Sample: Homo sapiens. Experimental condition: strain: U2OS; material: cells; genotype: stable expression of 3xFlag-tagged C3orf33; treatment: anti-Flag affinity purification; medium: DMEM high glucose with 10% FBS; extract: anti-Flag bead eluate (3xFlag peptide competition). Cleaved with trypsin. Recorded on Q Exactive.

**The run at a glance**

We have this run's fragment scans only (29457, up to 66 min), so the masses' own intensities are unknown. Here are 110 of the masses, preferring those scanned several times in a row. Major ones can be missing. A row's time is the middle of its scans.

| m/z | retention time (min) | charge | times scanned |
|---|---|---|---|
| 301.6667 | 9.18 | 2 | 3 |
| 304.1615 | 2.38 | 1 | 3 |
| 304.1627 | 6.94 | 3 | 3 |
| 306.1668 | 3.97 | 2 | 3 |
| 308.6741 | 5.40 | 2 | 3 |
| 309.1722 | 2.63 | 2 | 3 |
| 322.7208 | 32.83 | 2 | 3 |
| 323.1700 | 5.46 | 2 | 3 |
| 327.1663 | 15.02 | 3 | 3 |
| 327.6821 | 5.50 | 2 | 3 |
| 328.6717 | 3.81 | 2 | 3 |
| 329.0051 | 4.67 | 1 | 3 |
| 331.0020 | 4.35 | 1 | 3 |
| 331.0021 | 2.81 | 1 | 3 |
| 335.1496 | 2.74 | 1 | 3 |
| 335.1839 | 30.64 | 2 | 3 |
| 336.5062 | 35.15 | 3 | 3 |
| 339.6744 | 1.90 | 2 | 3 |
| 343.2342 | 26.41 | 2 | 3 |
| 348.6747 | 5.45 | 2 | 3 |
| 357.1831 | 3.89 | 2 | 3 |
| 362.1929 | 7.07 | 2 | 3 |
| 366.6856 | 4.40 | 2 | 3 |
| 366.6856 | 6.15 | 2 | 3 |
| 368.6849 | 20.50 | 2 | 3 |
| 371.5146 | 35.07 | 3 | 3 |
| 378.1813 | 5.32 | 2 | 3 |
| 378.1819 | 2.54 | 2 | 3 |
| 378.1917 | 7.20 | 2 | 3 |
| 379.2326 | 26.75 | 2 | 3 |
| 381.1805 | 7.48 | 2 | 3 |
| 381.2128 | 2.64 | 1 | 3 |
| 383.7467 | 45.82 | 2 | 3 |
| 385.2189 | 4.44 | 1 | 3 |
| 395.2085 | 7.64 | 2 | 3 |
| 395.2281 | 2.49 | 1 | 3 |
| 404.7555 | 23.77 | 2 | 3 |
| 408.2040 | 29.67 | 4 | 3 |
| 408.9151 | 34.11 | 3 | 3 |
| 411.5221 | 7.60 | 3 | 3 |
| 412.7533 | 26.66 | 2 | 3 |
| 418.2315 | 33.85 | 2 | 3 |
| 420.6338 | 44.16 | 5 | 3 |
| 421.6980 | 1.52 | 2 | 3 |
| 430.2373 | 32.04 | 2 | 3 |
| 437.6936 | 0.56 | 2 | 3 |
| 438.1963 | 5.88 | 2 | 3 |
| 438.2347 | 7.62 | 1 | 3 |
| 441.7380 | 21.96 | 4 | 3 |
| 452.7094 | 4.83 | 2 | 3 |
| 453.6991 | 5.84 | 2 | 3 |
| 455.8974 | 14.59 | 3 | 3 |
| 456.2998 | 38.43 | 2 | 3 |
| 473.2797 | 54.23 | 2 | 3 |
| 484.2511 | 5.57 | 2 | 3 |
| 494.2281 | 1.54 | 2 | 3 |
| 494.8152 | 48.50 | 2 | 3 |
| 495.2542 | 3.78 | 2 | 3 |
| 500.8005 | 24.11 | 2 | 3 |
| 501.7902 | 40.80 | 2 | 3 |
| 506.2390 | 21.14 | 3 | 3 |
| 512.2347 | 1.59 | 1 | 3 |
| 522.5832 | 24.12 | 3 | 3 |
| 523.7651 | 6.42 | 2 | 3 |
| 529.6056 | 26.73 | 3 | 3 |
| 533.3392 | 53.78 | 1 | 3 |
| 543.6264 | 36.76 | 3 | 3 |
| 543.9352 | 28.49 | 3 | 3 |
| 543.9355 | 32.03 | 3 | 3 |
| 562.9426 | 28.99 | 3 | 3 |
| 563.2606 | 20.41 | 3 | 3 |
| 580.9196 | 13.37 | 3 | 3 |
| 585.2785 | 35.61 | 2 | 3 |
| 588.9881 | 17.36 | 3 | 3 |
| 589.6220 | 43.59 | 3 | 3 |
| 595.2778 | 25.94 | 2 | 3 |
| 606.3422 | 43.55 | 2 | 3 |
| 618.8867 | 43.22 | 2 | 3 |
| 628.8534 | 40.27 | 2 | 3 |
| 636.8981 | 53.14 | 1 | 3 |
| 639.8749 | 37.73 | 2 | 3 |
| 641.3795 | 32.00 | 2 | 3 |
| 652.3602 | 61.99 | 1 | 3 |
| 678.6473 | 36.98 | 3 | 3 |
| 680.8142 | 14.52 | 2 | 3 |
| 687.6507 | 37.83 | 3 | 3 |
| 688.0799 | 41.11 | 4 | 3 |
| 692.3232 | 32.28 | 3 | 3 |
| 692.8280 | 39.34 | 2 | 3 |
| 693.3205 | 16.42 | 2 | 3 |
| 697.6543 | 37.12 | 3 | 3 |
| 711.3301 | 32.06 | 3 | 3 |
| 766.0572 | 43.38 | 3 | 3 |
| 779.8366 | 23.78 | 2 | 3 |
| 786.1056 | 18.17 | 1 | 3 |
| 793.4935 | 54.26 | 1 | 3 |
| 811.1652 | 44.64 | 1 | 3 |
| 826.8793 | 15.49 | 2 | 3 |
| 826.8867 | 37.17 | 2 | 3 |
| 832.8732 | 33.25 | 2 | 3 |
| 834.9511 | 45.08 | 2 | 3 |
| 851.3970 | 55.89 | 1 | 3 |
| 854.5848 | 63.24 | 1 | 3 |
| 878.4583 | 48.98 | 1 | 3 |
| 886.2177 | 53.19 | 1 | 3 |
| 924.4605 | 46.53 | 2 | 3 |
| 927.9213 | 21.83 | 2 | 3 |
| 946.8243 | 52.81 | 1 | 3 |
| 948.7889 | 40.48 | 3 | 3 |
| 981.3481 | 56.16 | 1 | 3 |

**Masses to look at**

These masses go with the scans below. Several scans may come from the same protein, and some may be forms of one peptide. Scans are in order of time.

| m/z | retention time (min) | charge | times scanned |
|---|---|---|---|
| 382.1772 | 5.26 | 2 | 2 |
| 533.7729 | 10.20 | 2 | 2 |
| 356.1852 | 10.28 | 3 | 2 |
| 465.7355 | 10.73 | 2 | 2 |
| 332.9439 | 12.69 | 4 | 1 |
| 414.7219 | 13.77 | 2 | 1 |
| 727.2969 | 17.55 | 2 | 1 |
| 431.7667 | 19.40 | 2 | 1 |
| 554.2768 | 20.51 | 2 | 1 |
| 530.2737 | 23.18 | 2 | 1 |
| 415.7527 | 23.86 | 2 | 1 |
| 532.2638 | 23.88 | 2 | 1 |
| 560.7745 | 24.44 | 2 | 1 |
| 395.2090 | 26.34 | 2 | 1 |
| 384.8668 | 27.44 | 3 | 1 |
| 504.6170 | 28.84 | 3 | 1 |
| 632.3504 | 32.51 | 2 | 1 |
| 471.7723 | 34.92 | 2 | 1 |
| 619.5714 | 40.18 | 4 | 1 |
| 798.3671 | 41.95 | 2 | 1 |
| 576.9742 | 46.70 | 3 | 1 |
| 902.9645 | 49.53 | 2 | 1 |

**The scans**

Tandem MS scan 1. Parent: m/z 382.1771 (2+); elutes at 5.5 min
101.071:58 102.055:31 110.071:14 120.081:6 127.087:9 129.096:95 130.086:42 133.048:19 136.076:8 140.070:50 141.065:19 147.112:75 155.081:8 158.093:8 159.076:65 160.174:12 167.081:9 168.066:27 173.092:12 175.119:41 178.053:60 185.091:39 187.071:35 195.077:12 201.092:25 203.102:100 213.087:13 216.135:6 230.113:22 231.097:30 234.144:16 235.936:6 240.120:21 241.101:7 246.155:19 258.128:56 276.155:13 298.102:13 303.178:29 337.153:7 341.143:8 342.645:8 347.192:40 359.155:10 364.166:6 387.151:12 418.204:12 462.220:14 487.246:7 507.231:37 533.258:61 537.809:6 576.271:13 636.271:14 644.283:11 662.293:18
Peptide matches:
* TEADAEK	almost certain, 99%
Protein: Nucleolin (NCL, P19338)
Ions assigned:
mz,ion
147.112,y1
276.155,y2
347.192,y3
462.220,y4
533.258,y5
662.293,y6
231.097,b2
130.086,y1-NH3
258.128,y5-H2O^2
644.283,y6-H2O
213.087,b2-H2O
203.102,a2
387.151,int(EADA)
102.055,imm E

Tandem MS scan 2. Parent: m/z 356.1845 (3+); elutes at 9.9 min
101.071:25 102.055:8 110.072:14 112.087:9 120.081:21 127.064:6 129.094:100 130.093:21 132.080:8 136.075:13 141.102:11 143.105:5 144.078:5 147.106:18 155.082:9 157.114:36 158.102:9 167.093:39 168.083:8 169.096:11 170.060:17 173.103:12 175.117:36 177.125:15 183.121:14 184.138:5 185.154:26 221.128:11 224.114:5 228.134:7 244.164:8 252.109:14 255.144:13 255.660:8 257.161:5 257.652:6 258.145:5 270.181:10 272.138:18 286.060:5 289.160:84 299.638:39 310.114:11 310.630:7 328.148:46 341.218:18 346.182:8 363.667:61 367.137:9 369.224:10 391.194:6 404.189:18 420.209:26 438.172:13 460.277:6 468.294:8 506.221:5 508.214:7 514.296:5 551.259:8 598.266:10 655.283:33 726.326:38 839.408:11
Peptide matches:
* AGVLAGH[+57.0215]DNR	highly likely, 90%
Protein: Guanine nucleotide-binding protein G(I)/G(S)/G(T) subunit beta-2 (GNB2, P62879) (or a close relative)
Ions assigned:
mz,ion
175.117,y1
289.160,y2
404.189,y3
598.266,y4
299.638,y4^2
655.283,y5
328.148,y5^2
726.326,y6
363.667,y6^2
839.408,y7
420.209,y7^2
228.134,b3
341.218,b4
272.138,y2-NH3
101.071,a2
224.114,int(GH[+57.0215]-CO)
252.109,int(GH[+57.0215])
270.181,int(GVL)
310.114,int(H[+57.0215]D)
367.137,int(GH[+57.0215]D)
438.172,int(AGH[+57.0215]D)
110.072,imm H
112.087,imm R-NH3

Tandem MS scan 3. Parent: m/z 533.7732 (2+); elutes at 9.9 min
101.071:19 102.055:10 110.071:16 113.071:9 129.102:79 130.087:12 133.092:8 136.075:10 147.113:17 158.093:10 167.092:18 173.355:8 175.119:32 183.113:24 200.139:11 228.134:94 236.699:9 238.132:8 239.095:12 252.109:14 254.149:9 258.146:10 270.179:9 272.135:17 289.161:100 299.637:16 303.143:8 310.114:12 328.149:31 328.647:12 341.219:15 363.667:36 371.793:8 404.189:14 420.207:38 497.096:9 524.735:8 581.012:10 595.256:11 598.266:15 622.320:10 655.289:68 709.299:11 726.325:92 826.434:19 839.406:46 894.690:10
Same neutral mass as scan 2, in a different charge state and at about the same time. Recurring here: that scan's y3, y4, y5, y5^2, y6, y6^2, y7 and y7^2.
Peptide matches:
* AGVLAGH[+57.0215]DNR	more likely than not, 75%
* another sequence or form	less likely, 25%
Protein: Guanine nucleotide-binding protein G(I)/G(S)/G(T) subunit beta-2 (GNB2, P62879) (or a close relative), if the peptide is right
Ions assigned:
mz,ion
175.119,y1
289.161,y2
404.189,y3
598.266,y4
655.289,y5
328.149,y5^2
726.325,y6
363.667,y6^2
839.406,y7
420.207,y7^2
228.134,b3
341.219,b4
158.093,y1-NH3
272.135,y2-NH3
709.299,y6-NH3
101.071,a2
200.139,a3
252.109,int(GH[+57.0215])
270.179,int(GVL)
310.114,int(H[+57.0215]D)
110.071,imm H

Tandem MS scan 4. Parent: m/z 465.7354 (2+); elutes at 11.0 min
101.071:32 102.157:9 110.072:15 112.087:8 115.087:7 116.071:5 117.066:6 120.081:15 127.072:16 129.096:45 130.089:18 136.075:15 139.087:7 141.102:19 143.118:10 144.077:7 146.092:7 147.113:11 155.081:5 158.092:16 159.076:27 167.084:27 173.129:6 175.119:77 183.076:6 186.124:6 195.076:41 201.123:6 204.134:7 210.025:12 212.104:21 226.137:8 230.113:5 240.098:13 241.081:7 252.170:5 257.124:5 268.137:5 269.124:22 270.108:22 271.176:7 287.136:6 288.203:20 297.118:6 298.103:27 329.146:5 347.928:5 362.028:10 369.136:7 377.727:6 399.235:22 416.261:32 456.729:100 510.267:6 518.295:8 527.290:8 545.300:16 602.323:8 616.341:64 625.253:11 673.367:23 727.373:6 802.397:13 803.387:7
Peptide matches:
* [+57.0215]-QEAEQLR	about even, 40%
* QE[+57.0215]AEQLR	less likely, 35%
* another sequence or form	less likely, 25%
Protein: Guanine nucleotide-binding protein G(I)/G(S)/G(T) subunit beta-2 (GNB2, P62879) (or a close relative), if the peptide is right
Ions assigned (first sequence):
mz,ion
175.119,y1
288.203,y2
416.261,y3
545.300,y4
616.341,y5
271.176,y2-NH3
399.235,y3-NH3
527.290,y4-H2O
727.373,y6-H2O
297.118,b2-H2O
298.103,b2-NH3
369.136,b3-NH3
625.253,b5-H2O
158.092,a1
287.136,a2
456.729,parent-H2O^2
329.146,int(AEQ)
101.071,imm Q
112.087,imm R-NH3

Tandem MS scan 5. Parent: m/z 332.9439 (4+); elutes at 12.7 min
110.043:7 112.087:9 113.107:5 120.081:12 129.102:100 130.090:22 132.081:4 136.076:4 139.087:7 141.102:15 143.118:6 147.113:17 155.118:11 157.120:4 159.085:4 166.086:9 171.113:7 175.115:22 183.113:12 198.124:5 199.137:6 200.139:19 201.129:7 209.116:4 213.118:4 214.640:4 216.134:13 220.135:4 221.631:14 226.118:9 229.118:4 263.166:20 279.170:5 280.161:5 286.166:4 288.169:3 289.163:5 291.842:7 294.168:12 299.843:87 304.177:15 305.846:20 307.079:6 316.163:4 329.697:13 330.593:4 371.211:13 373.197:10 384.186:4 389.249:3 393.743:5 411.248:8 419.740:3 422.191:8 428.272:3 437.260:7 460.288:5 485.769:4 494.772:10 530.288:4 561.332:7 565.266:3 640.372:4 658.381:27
Peptide matches:
* NILDSKPTANKK	almost certain, 99%
Protein: Coronin-1C (CORO1C, Q9ULV4)
Ions assigned:
mz,ion
147.113,y1
389.249,y3
460.288,y4
561.332,y5
658.381,y6
329.697,y6^2
220.135,y6^3
393.743,y7^2
437.260,y8^2
291.842,y8^3
494.772,y9^2
129.102,y1-H2O
640.372,y6-H2O
485.769,y9-H2O^2
200.139,a2

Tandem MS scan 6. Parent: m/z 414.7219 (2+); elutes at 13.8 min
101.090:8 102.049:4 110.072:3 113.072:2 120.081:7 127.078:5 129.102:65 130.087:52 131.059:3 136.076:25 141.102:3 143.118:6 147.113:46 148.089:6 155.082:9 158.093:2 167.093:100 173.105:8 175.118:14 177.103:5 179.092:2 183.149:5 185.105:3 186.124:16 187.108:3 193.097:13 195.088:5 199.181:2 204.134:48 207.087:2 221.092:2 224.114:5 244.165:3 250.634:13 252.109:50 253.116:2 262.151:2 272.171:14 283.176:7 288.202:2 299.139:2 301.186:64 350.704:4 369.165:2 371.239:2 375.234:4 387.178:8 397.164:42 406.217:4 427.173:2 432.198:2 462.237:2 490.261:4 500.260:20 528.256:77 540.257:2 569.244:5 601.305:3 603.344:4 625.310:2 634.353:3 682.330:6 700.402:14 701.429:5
Peptide matches:
* H[+57.0215]GYIPGK	about even, 50%
* [+57.0215]-HGYIPGK	about even, 40%
Protein: Coronin-1C (CORO1C, Q9ULV4)
Ions assigned (first sequence):
mz,ion
147.113,y1
204.134,y2
301.186,y3
634.353,y6
252.109,b2
528.256,b4
625.310,b5
682.330,b6
129.102,y1-H2O
130.087,y1-NH3
186.124,y2-H2O
187.108,y2-NH3
283.176,y3-H2O
397.164,b3-H2O
167.093,a1
224.114,a2
387.178,a3
500.260,a4
155.082,int(PG)
193.097,int(GY-CO)
221.092,int(GY)
110.072,imm H
136.076,imm Y

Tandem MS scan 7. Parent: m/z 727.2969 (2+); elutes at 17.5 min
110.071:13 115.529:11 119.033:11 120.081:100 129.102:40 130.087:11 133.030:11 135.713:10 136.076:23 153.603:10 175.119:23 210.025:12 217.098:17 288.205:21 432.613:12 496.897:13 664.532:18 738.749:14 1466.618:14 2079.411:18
Peptide matches: no peptide assigned

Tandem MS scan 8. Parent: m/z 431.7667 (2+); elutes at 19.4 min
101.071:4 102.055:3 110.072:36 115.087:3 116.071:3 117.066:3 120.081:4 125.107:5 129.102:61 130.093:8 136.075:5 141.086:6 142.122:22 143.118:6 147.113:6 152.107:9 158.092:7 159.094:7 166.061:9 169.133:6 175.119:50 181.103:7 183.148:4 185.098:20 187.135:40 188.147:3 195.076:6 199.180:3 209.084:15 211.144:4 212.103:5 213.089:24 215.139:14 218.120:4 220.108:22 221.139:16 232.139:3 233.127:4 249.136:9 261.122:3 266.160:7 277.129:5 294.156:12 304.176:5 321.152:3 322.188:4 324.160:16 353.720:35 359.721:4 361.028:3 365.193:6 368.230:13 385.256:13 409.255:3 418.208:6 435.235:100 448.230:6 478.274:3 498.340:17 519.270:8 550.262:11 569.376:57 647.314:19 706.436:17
Peptide matches:
* [+57.0215]-VHAIPLR	highly likely, 85%
* another sequence or form	less likely, 15%
Protein: Guanine nucleotide-binding protein G(I)/G(S)/G(T) subunit beta-2 (GNB2, P62879) (or a close relative)
Ions assigned:
mz,ion
175.119,y1
385.256,y3
498.340,y4
569.376,y5
706.436,y6
353.720,y6^2
294.156,b2
365.193,b3
478.274,b4
158.092,y1-NH3
368.230,y3-NH3
129.102,a1
266.160,a2
322.188,int(HAI)
110.072,imm H

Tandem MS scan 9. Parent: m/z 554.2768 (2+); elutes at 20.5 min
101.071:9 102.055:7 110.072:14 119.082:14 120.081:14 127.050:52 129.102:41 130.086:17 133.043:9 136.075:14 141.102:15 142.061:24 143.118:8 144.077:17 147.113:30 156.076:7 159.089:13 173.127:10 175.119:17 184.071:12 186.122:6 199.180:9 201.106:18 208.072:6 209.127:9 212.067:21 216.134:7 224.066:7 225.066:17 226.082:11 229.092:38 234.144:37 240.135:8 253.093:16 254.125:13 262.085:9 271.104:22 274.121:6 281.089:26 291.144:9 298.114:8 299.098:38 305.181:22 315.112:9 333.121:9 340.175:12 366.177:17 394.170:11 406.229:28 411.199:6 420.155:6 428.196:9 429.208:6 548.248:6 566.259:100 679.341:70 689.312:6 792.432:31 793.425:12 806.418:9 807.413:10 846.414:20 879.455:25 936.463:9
Peptide matches:
* [+57.0215]-NGSLIC[+57.0215]TASK	more likely than not, 65%
* another sequence or form	less likely, 35%
Protein: Coronin-1C (CORO1C, Q9ULV4), if the peptide is right
Ions assigned:
mz,ion
147.113,y1
234.144,y2
305.181,y3
406.229,y4
566.259,y5
679.341,y6
340.175,y6^2
792.432,y7
879.455,y8
229.092,b2
429.208,b4
129.102,y1-H2O
130.086,y1-NH3
216.134,y2-H2O
548.248,y5-H2O
212.067,b2-NH3
298.114,b3-H2O
299.098,b3-NH3
411.199,b4-H2O
144.077,a1
262.085,int(C[+57.0215]T)
274.121,int(IC[+57.0215])
315.112,int(C[+57.0215]TA-H2O)
333.121,int(C[+57.0215]TA)
420.155,int(C[+57.0215]TAS)
133.043,imm C(cam)

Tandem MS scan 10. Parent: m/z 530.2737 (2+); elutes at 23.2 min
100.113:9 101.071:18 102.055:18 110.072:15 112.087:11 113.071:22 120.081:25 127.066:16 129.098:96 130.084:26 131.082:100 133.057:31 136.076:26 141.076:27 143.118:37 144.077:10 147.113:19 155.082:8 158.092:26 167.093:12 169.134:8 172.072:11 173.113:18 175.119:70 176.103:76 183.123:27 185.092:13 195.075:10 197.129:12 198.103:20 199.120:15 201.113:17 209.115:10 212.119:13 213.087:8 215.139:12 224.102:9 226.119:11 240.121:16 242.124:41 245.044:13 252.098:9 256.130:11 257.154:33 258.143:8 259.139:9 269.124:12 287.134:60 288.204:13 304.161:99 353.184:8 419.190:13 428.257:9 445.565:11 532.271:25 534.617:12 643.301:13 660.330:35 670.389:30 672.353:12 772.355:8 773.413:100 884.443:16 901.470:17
Peptide matches:
* [+57.0215]-TQLQLDER	highly likely, 90%
Protein: Tricarboxylate transport protein, mitochondrial (SLC25A1, P53007)
Ions assigned:
mz,ion
175.119,y1
304.161,y2
419.190,y3
532.271,y4
660.330,y5
773.413,y6
901.470,y7
287.134,b2
158.092,y1-NH3
643.301,y5-NH3
884.443,y7-NH3
269.124,b2-H2O
131.082,a1
259.139,a2
101.071,imm Q
102.055,imm E
112.087,imm R-NH3

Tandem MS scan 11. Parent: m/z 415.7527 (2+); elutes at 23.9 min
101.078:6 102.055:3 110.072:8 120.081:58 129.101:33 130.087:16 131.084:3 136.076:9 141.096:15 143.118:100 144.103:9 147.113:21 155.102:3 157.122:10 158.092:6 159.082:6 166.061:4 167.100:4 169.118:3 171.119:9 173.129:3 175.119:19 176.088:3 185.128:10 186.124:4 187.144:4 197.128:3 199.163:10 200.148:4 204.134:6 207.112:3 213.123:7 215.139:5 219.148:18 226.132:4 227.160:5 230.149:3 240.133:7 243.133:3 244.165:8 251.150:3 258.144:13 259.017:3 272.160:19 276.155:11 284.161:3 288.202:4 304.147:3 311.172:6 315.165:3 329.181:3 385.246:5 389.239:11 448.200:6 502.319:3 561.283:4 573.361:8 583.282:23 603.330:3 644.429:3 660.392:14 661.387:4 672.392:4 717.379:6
Peptide matches:
* [+57.0215]-ISAIIEK	about even, 45%
* [+57.0215]-ISAILEK	about even, 45%
Protein: Protein Red (IK, Q13123) (or a close relative)
Ions assigned (first sequence):
mz,ion
147.113,y1
276.155,y2
389.239,y3
502.319,y4
573.361,y5
660.392,y6
258.144,b2
329.181,b3
129.101,y1-H2O
130.087,y1-NH3
240.133,b2-H2O
311.172,b3-H2O
143.118,a1
230.149,a2
272.160,int(SAI)
385.246,int(SAII)
102.055,imm E

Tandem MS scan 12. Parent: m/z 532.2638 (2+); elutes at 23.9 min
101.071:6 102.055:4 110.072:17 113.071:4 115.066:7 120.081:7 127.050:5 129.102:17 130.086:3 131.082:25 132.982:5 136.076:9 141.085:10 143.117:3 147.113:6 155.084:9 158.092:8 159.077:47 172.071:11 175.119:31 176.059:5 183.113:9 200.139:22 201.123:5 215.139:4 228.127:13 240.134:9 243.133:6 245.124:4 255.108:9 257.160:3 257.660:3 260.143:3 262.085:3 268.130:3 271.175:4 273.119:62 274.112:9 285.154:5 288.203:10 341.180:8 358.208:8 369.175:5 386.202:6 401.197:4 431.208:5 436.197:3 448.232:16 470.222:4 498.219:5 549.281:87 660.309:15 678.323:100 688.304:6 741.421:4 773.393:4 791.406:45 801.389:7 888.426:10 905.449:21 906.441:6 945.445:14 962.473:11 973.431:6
Peptide matches:
* TGNLETC[+57.0215]LR	almost certain, 99%
Protein: ARF GTPase-activating protein GIT1 (GIT1, Q9Y2X7) (or a close relative)
Ions assigned:
mz,ion
175.119,y1
288.203,y2
448.232,y3
549.281,y4
678.323,y5
791.406,y6
905.449,y7
962.473,y8
159.077,b2
273.119,b3
386.202,b4
158.092,y1-NH3
271.175,y2-NH3
431.208,y3-NH3
660.309,y5-H2O
773.393,y6-H2O
888.426,y7-NH3
945.445,y8-NH3
255.108,b3-H2O
369.175,b4-NH3
498.219,b5-NH3
131.082,a2
245.124,a3
358.208,a4
172.071,int(GN)
215.139,int(LE-CO)
243.133,int(LE)
262.085,int(TC[+57.0215])
285.154,int(GNL)
102.055,imm E

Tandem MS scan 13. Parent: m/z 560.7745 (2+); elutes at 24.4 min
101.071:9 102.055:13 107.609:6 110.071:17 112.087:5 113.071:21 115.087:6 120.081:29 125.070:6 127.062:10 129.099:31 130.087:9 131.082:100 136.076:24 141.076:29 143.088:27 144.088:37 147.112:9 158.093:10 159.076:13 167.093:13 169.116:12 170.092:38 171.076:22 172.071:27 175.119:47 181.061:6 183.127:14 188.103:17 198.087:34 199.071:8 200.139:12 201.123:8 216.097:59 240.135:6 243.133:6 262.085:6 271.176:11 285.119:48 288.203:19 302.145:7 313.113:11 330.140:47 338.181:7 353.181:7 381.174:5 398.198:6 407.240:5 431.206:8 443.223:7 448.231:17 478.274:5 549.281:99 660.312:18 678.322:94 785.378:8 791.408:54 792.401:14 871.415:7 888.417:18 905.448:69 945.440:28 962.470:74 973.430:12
Against scan 12, the neutral mass is about 57.02 Da heavier. Recurring here: scan 12's y1, y2, y3, y4, y5, y6, y7 and y8. Shifted by that mass: scan 12's b2 to 216.097, b3 to 330.140, b4 to 443.223.
Peptide matches:
* [+57.0215]-TGNLETC[+57.0215]LR	highly likely, 90%
Protein: ARF GTPase-activating protein GIT1 (GIT1, Q9Y2X7) (or a close relative)
Ions assigned:
mz,ion
175.119,y1
288.203,y2
448.231,y3
549.281,y4
678.322,y5
791.408,y6
905.448,y7
962.470,y8
159.076,b1
216.097,b2
330.140,b3
443.223,b4
158.093,y1-NH3
271.176,y2-NH3
431.206,y3-NH3
660.312,y5-H2O
888.417,y7-NH3
945.440,y8-NH3
198.087,b2-H2O
313.113,b3-NH3
131.082,a1
188.103,a2
302.145,a3
172.071,int(GN)
243.133,int(LE)
262.085,int(TC[+57.0215])
102.055,imm E
112.087,imm R-NH3

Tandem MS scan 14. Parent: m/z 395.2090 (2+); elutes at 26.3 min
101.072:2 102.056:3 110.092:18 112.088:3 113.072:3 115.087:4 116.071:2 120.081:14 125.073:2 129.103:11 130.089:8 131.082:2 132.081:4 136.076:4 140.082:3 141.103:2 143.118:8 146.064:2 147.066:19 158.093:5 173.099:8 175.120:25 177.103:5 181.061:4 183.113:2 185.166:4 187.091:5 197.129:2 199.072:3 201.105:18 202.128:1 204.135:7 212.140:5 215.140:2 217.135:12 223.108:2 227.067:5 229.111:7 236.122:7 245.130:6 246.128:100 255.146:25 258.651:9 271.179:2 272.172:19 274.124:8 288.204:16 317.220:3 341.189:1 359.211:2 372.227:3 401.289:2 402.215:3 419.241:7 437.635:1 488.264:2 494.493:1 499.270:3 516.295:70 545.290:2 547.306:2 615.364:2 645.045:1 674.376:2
Peptide matches:
* MAAPMLR	more likely than not, 75%
* another sequence or form	less likely, 25%
Protein: Glutamyl-tRNA(Gln) amidotransferase subunit B, mitochondrial (GATB, O75879), if the peptide is right
Ions assigned:
mz,ion
175.120,y1
288.204,y2
419.241,y3
516.295,y4
258.651,y4^2
274.124,b3
158.093,y1-NH3
271.179,y2-NH3
402.215,y3-NH3
499.270,y4-NH3
246.128,a3
217.135,int(ML-CO)
245.130,int(ML)
112.088,imm R-NH3

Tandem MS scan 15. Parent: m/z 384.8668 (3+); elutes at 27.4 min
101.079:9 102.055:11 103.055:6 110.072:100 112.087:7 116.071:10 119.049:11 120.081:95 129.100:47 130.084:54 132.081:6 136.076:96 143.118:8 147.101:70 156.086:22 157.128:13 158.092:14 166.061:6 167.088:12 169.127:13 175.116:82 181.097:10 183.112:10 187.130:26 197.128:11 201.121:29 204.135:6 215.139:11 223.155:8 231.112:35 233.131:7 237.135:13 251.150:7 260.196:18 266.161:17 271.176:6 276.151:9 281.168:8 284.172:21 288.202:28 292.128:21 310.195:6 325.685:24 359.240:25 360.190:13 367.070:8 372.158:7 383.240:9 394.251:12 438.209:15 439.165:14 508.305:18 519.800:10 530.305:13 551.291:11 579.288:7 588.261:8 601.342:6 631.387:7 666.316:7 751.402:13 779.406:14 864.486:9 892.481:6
Peptide matches:
* YQM[+15.9949]LAFVHK	almost certain, 99%
Protein: ARF GTPase-activating protein GIT1 (GIT1, Q9Y2X7)
Ions assigned:
mz,ion
284.172,y2
383.240,y3
530.305,y4
601.342,y5
292.128,b2
439.165,b3
130.084,y1-NH3
266.161,y2-H2O
110.072,imm H
120.081,imm F
136.076,imm Y

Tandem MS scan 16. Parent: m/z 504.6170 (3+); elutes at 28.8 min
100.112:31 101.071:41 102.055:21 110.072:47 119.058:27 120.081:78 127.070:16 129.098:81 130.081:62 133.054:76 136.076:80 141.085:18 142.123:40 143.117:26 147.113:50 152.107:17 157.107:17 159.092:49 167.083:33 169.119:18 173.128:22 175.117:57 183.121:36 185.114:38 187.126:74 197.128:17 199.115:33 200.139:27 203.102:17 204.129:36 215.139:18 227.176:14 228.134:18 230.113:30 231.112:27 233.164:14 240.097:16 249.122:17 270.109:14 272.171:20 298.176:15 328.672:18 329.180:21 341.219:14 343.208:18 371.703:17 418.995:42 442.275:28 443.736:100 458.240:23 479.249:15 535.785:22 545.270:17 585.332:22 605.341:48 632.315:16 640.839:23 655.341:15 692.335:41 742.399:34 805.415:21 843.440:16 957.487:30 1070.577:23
Peptide matches:
* LTQVLNTHYVAPR	almost certain, 99%
Protein: SWI/SNF-related matrix-associated actin-dependent regulator of chromatin subfamily A member 4 (SMARCA4, P51532) (or a close relative)
Ions assigned:
mz,ion
175.117,y1
272.171,y2
343.208,y3
442.275,y4
605.341,y5
742.399,y6
371.703,y6^2
843.440,y7
957.487,y8
479.249,y8^2
215.139,b2
535.785,b9^2
157.107,y1-H2O
640.839,y11-NH3^2
197.128,b2-H2O
329.180,int(TQV)
341.219,int(QVL)
101.071,imm Q
110.072,imm H
136.076,imm Y

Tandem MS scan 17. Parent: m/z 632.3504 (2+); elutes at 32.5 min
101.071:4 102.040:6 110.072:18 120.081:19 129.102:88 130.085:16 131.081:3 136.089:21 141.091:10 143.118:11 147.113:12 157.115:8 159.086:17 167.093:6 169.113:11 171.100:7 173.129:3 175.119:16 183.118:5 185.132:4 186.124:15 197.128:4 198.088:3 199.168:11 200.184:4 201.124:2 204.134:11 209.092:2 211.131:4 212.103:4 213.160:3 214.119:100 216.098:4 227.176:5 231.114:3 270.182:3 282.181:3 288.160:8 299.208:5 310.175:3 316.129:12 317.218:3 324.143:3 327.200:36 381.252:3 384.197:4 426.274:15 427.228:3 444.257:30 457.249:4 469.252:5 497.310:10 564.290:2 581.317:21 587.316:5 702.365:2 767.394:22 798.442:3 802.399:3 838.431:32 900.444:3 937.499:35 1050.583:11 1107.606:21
Peptide matches:
* [+57.0215]-VGIVAWHPTAR	highly likely, 90%
Protein: Coronin-1C (CORO1C, Q9ULV4)
Ions assigned:
mz,ion
175.119,y1
444.257,y4
581.317,y5
767.394,y6
384.197,y6^2
838.431,y7
937.499,y8
469.252,y8^2
1050.583,y9
1107.606,y10
214.119,b2
327.200,b3
426.274,b4
497.310,b5
427.228,y4-NH3
564.290,y5-NH3
129.102,a1
186.124,a2
299.208,a3
213.160,int(IV)
270.182,int(GIV)
324.143,int(WH)
110.072,imm H

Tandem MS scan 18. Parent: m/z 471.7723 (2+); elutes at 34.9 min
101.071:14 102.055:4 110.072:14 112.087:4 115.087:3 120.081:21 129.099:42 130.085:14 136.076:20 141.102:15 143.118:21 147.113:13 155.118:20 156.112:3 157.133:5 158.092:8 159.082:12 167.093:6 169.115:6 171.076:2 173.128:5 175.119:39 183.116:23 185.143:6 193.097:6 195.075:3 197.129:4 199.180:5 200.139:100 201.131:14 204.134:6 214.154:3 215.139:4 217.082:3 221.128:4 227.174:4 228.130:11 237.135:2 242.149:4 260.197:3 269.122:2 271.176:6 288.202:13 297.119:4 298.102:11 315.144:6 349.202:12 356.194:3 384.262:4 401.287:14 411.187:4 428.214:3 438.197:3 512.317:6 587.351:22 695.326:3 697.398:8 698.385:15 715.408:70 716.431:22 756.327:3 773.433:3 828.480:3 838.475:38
Peptide matches:
* NIQE[+57.0215]LLR	highly likely, 90%
Protein: ARF GTPase-activating protein GIT1 (GIT1, Q9Y2X7) (or a close relative)
Ions assigned:
mz,ion
175.119,y1
288.202,y2
401.287,y3
587.351,y4
715.408,y5
356.194,b3
158.092,y1-NH3
271.176,y2-NH3
384.262,y3-NH3
697.398,y5-H2O
698.385,y5-NH3
349.202,y5-H2O^2
200.139,a2
199.180,int(LL-CO)
214.154,int(IQ-CO)
227.174,int(LL)
242.149,int(IQ)
428.214,int(IQE[+57.0215])
101.071,imm Q
112.087,imm R-NH3

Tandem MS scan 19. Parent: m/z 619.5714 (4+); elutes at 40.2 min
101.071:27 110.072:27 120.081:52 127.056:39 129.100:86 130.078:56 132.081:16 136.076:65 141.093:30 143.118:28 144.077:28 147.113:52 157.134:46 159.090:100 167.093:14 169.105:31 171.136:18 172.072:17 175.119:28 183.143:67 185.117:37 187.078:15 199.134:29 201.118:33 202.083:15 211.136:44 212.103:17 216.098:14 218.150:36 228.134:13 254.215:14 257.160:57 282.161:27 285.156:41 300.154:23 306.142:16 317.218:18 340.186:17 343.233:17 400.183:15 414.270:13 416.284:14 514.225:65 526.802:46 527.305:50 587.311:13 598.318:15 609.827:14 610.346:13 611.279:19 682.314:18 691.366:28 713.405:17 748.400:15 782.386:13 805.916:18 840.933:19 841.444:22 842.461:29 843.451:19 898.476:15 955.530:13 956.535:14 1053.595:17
Peptide matches: no reliable match

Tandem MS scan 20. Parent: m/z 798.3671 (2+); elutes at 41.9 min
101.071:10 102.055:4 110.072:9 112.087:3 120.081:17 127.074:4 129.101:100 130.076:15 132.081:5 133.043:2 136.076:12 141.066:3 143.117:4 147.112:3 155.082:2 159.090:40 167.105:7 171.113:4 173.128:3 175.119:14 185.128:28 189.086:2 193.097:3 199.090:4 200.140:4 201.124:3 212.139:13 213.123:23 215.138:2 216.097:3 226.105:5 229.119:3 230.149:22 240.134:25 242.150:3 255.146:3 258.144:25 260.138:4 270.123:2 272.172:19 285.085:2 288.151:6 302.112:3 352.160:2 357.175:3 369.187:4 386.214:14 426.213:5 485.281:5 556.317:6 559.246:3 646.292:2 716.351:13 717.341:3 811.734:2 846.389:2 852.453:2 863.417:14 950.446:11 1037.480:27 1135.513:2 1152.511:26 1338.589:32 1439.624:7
Peptide matches:
* [+57.0215]-VTWDSSFC[+57.0215]AVNPR	highly likely, 85%
* another sequence or form	less likely, 15%
Protein: Coronin-1C (CORO1C, Q9ULV4)
Ions assigned:
mz,ion
175.119,y1
272.172,y2
386.214,y3
485.281,y4
556.317,y5
716.351,y6
863.417,y7
950.446,y8
1037.480,y9
1152.511,y10
1338.589,y11
1439.624,y12
258.144,b2
559.246,b4
646.292,b5
255.146,y2-NH3
369.187,y3-NH3
846.389,y7-NH3
240.134,b2-H2O
426.213,b3-H2O
129.101,a1
230.149,a2
143.117,int(AV-CO)
171.113,int(AV)
302.112,int(WD)
112.087,imm R-NH3
120.081,imm F
133.043,imm C(cam)
159.090,imm W

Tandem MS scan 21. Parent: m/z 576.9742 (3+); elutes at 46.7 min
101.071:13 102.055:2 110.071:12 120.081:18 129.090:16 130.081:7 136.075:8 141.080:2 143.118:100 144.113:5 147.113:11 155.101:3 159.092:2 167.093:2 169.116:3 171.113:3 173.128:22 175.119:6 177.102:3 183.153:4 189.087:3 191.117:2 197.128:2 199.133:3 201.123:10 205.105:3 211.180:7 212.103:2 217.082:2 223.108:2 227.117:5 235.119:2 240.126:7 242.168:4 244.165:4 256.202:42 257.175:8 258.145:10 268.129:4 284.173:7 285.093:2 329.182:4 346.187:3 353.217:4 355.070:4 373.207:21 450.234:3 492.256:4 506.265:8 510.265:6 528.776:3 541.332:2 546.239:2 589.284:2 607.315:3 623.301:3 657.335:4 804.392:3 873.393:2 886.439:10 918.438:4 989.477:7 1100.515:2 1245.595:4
Peptide matches:
* [+57.0215]-LLSLGAQANFFHPEK	highly likely, 90%
Protein: ARF GTPase-activating protein GIT1 (GIT1, Q9Y2X7) (or a close relative)
Ions assigned:
mz,ion
147.113,y1
373.207,y3
510.265,y4
657.335,y5
804.392,y6
918.438,y7
989.477,y8
1245.595,y11
623.301,y11^2
171.113,b1
541.332,b5
258.145,y2-H2O
492.256,y4-H2O
1100.515,y9-NH3
353.217,b3-H2O
143.118,a1
256.202,a2
173.128,int(LS-CO)
201.123,int(LS)
235.119,int(HP)
329.182,int(SLGA)
101.071,imm Q
102.055,imm E
110.071,imm H
120.081,imm F

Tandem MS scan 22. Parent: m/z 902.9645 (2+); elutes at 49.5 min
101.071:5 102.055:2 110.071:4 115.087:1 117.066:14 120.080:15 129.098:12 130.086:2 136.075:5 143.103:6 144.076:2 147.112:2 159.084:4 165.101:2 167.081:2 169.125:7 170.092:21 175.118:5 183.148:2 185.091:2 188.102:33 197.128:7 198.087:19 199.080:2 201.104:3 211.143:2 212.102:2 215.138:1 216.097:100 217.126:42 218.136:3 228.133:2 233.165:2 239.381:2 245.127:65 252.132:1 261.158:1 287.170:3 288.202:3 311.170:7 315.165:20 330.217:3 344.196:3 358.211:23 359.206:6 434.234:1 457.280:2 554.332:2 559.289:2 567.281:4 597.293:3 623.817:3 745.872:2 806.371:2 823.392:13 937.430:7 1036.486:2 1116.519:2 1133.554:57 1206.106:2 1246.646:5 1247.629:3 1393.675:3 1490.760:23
Peptide matches:
* [+57.0215]-SAVPFLPVNPEYSATR	more likely than not, 75%
* another sequence or form	less likely, 25%
Protein: ARF GTPase-activating protein GIT1 (GIT1, Q9Y2X7), if the peptide is right
Ions assigned:
mz,ion
175.118,y1
434.234,y4
597.293,y5
823.392,y7
937.430,y8
1133.554,y10
567.281,y10^2
1246.646,y11
623.817,y11^2
1490.760,y13
216.097,b2
315.165,b3
559.289,b5
806.371,y7-NH3
1116.519,y10-NH3
198.087,b2-H2O
117.066,a1
188.102,a2
287.170,a3
183.148,int(LP-CO)
197.128,int(VP)
211.143,int(LP)
212.102,int(NP)
233.165,int(FL-CO)
245.127,int(PF)
261.158,int(FL)
311.170,int(PVN)
344.196,int(VPF)
358.211,int(PFL)
457.280,int(VPFL)
554.332,int(PFLPV)
102.055,imm E
120.080,imm F
136.075,imm Y

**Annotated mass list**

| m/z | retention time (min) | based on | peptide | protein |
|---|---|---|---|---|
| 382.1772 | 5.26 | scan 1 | TEADAEK | NCL |
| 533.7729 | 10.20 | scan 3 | AGVLAGH[+57.0215]DNR (uncertain) | GNB2 (or a close relative), if the peptide is right |
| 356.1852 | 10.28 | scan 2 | AGVLAGH[+57.0215]DNR | GNB2 (or a close relative) |
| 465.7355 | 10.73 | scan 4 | [+57.0215]-QEAEQLR (only a guess) | GNB2 (or a close relative), if the peptide is right |
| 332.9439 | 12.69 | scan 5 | NILDSKPTANKK | CORO1C |
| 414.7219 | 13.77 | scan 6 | H[+57.0215]GYIPGK (site uncertain) | CORO1C |
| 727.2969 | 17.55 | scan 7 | no label | - |
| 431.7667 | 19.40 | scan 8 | [+57.0215]-VHAIPLR | GNB2 (or a close relative) |
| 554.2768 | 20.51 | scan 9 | [+57.0215]-NGSLIC[+57.0215]TASK (uncertain) | CORO1C, if the peptide is right |
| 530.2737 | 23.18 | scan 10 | [+57.0215]-TQLQLDER | SLC25A1 |
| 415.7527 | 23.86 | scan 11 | [+57.0215]-ISAIIEK (I or L uncertain) | IK (or a close relative) |
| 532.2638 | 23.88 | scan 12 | TGNLETC[+57.0215]LR | GIT1 (or a close relative) |
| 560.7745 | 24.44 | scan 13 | [+57.0215]-TGNLETC[+57.0215]LR | GIT1 (or a close relative) |
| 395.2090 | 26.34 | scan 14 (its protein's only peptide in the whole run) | MAAPMLR (uncertain) | GATB, if the peptide is right (rests on one peptide) |
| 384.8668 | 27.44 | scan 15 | YQM[+15.9949]LAFVHK | GIT1 |
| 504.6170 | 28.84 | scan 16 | LTQVLNTHYVAPR | SMARCA4 (or a close relative) |
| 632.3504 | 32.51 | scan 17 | [+57.0215]-VGIVAWHPTAR | CORO1C |
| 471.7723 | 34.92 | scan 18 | NIQE[+57.0215]LLR | GIT1 (or a close relative) |
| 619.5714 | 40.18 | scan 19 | no label | - |
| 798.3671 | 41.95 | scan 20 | [+57.0215]-VTWDSSFC[+57.0215]AVNPR | CORO1C |
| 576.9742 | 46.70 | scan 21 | [+57.0215]-LLSLGAQANFFHPEK | GIT1 (or a close relative) |
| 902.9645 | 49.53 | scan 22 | [+57.0215]-SAVPFLPVNPEYSATR (uncertain) | GIT1, if the peptide is right |

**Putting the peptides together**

- Scans 2 and 8: 2 peptides of Guanine nucleotide-binding protein G(I)/G(S)/G(T) subunit beta-2 (GNB2, P62879). These scans cover residues 90-96 and 305-314 of its 340 residues. Each could also come from a close relative. Scans 3 and 4 may belong here too.
- Scans 5, 6, 17 and 20: 4 peptides of Coronin-1C (CORO1C, Q9ULV4). These scans cover residues 32-44, 133-143, 392-398 and 408-419 of its 474 residues. Scan 9 may belong here too.
- Scans 12, 13, 15, 18 and 21: 4 peptides of ARF GTPase-activating protein GIT1 (GIT1, Q9Y2X7). These scans cover residues 111-119, 143-166 and 655-661 of its 761 residues. 3 of the peptides could also come from a close relative. Scan 22 may belong here too.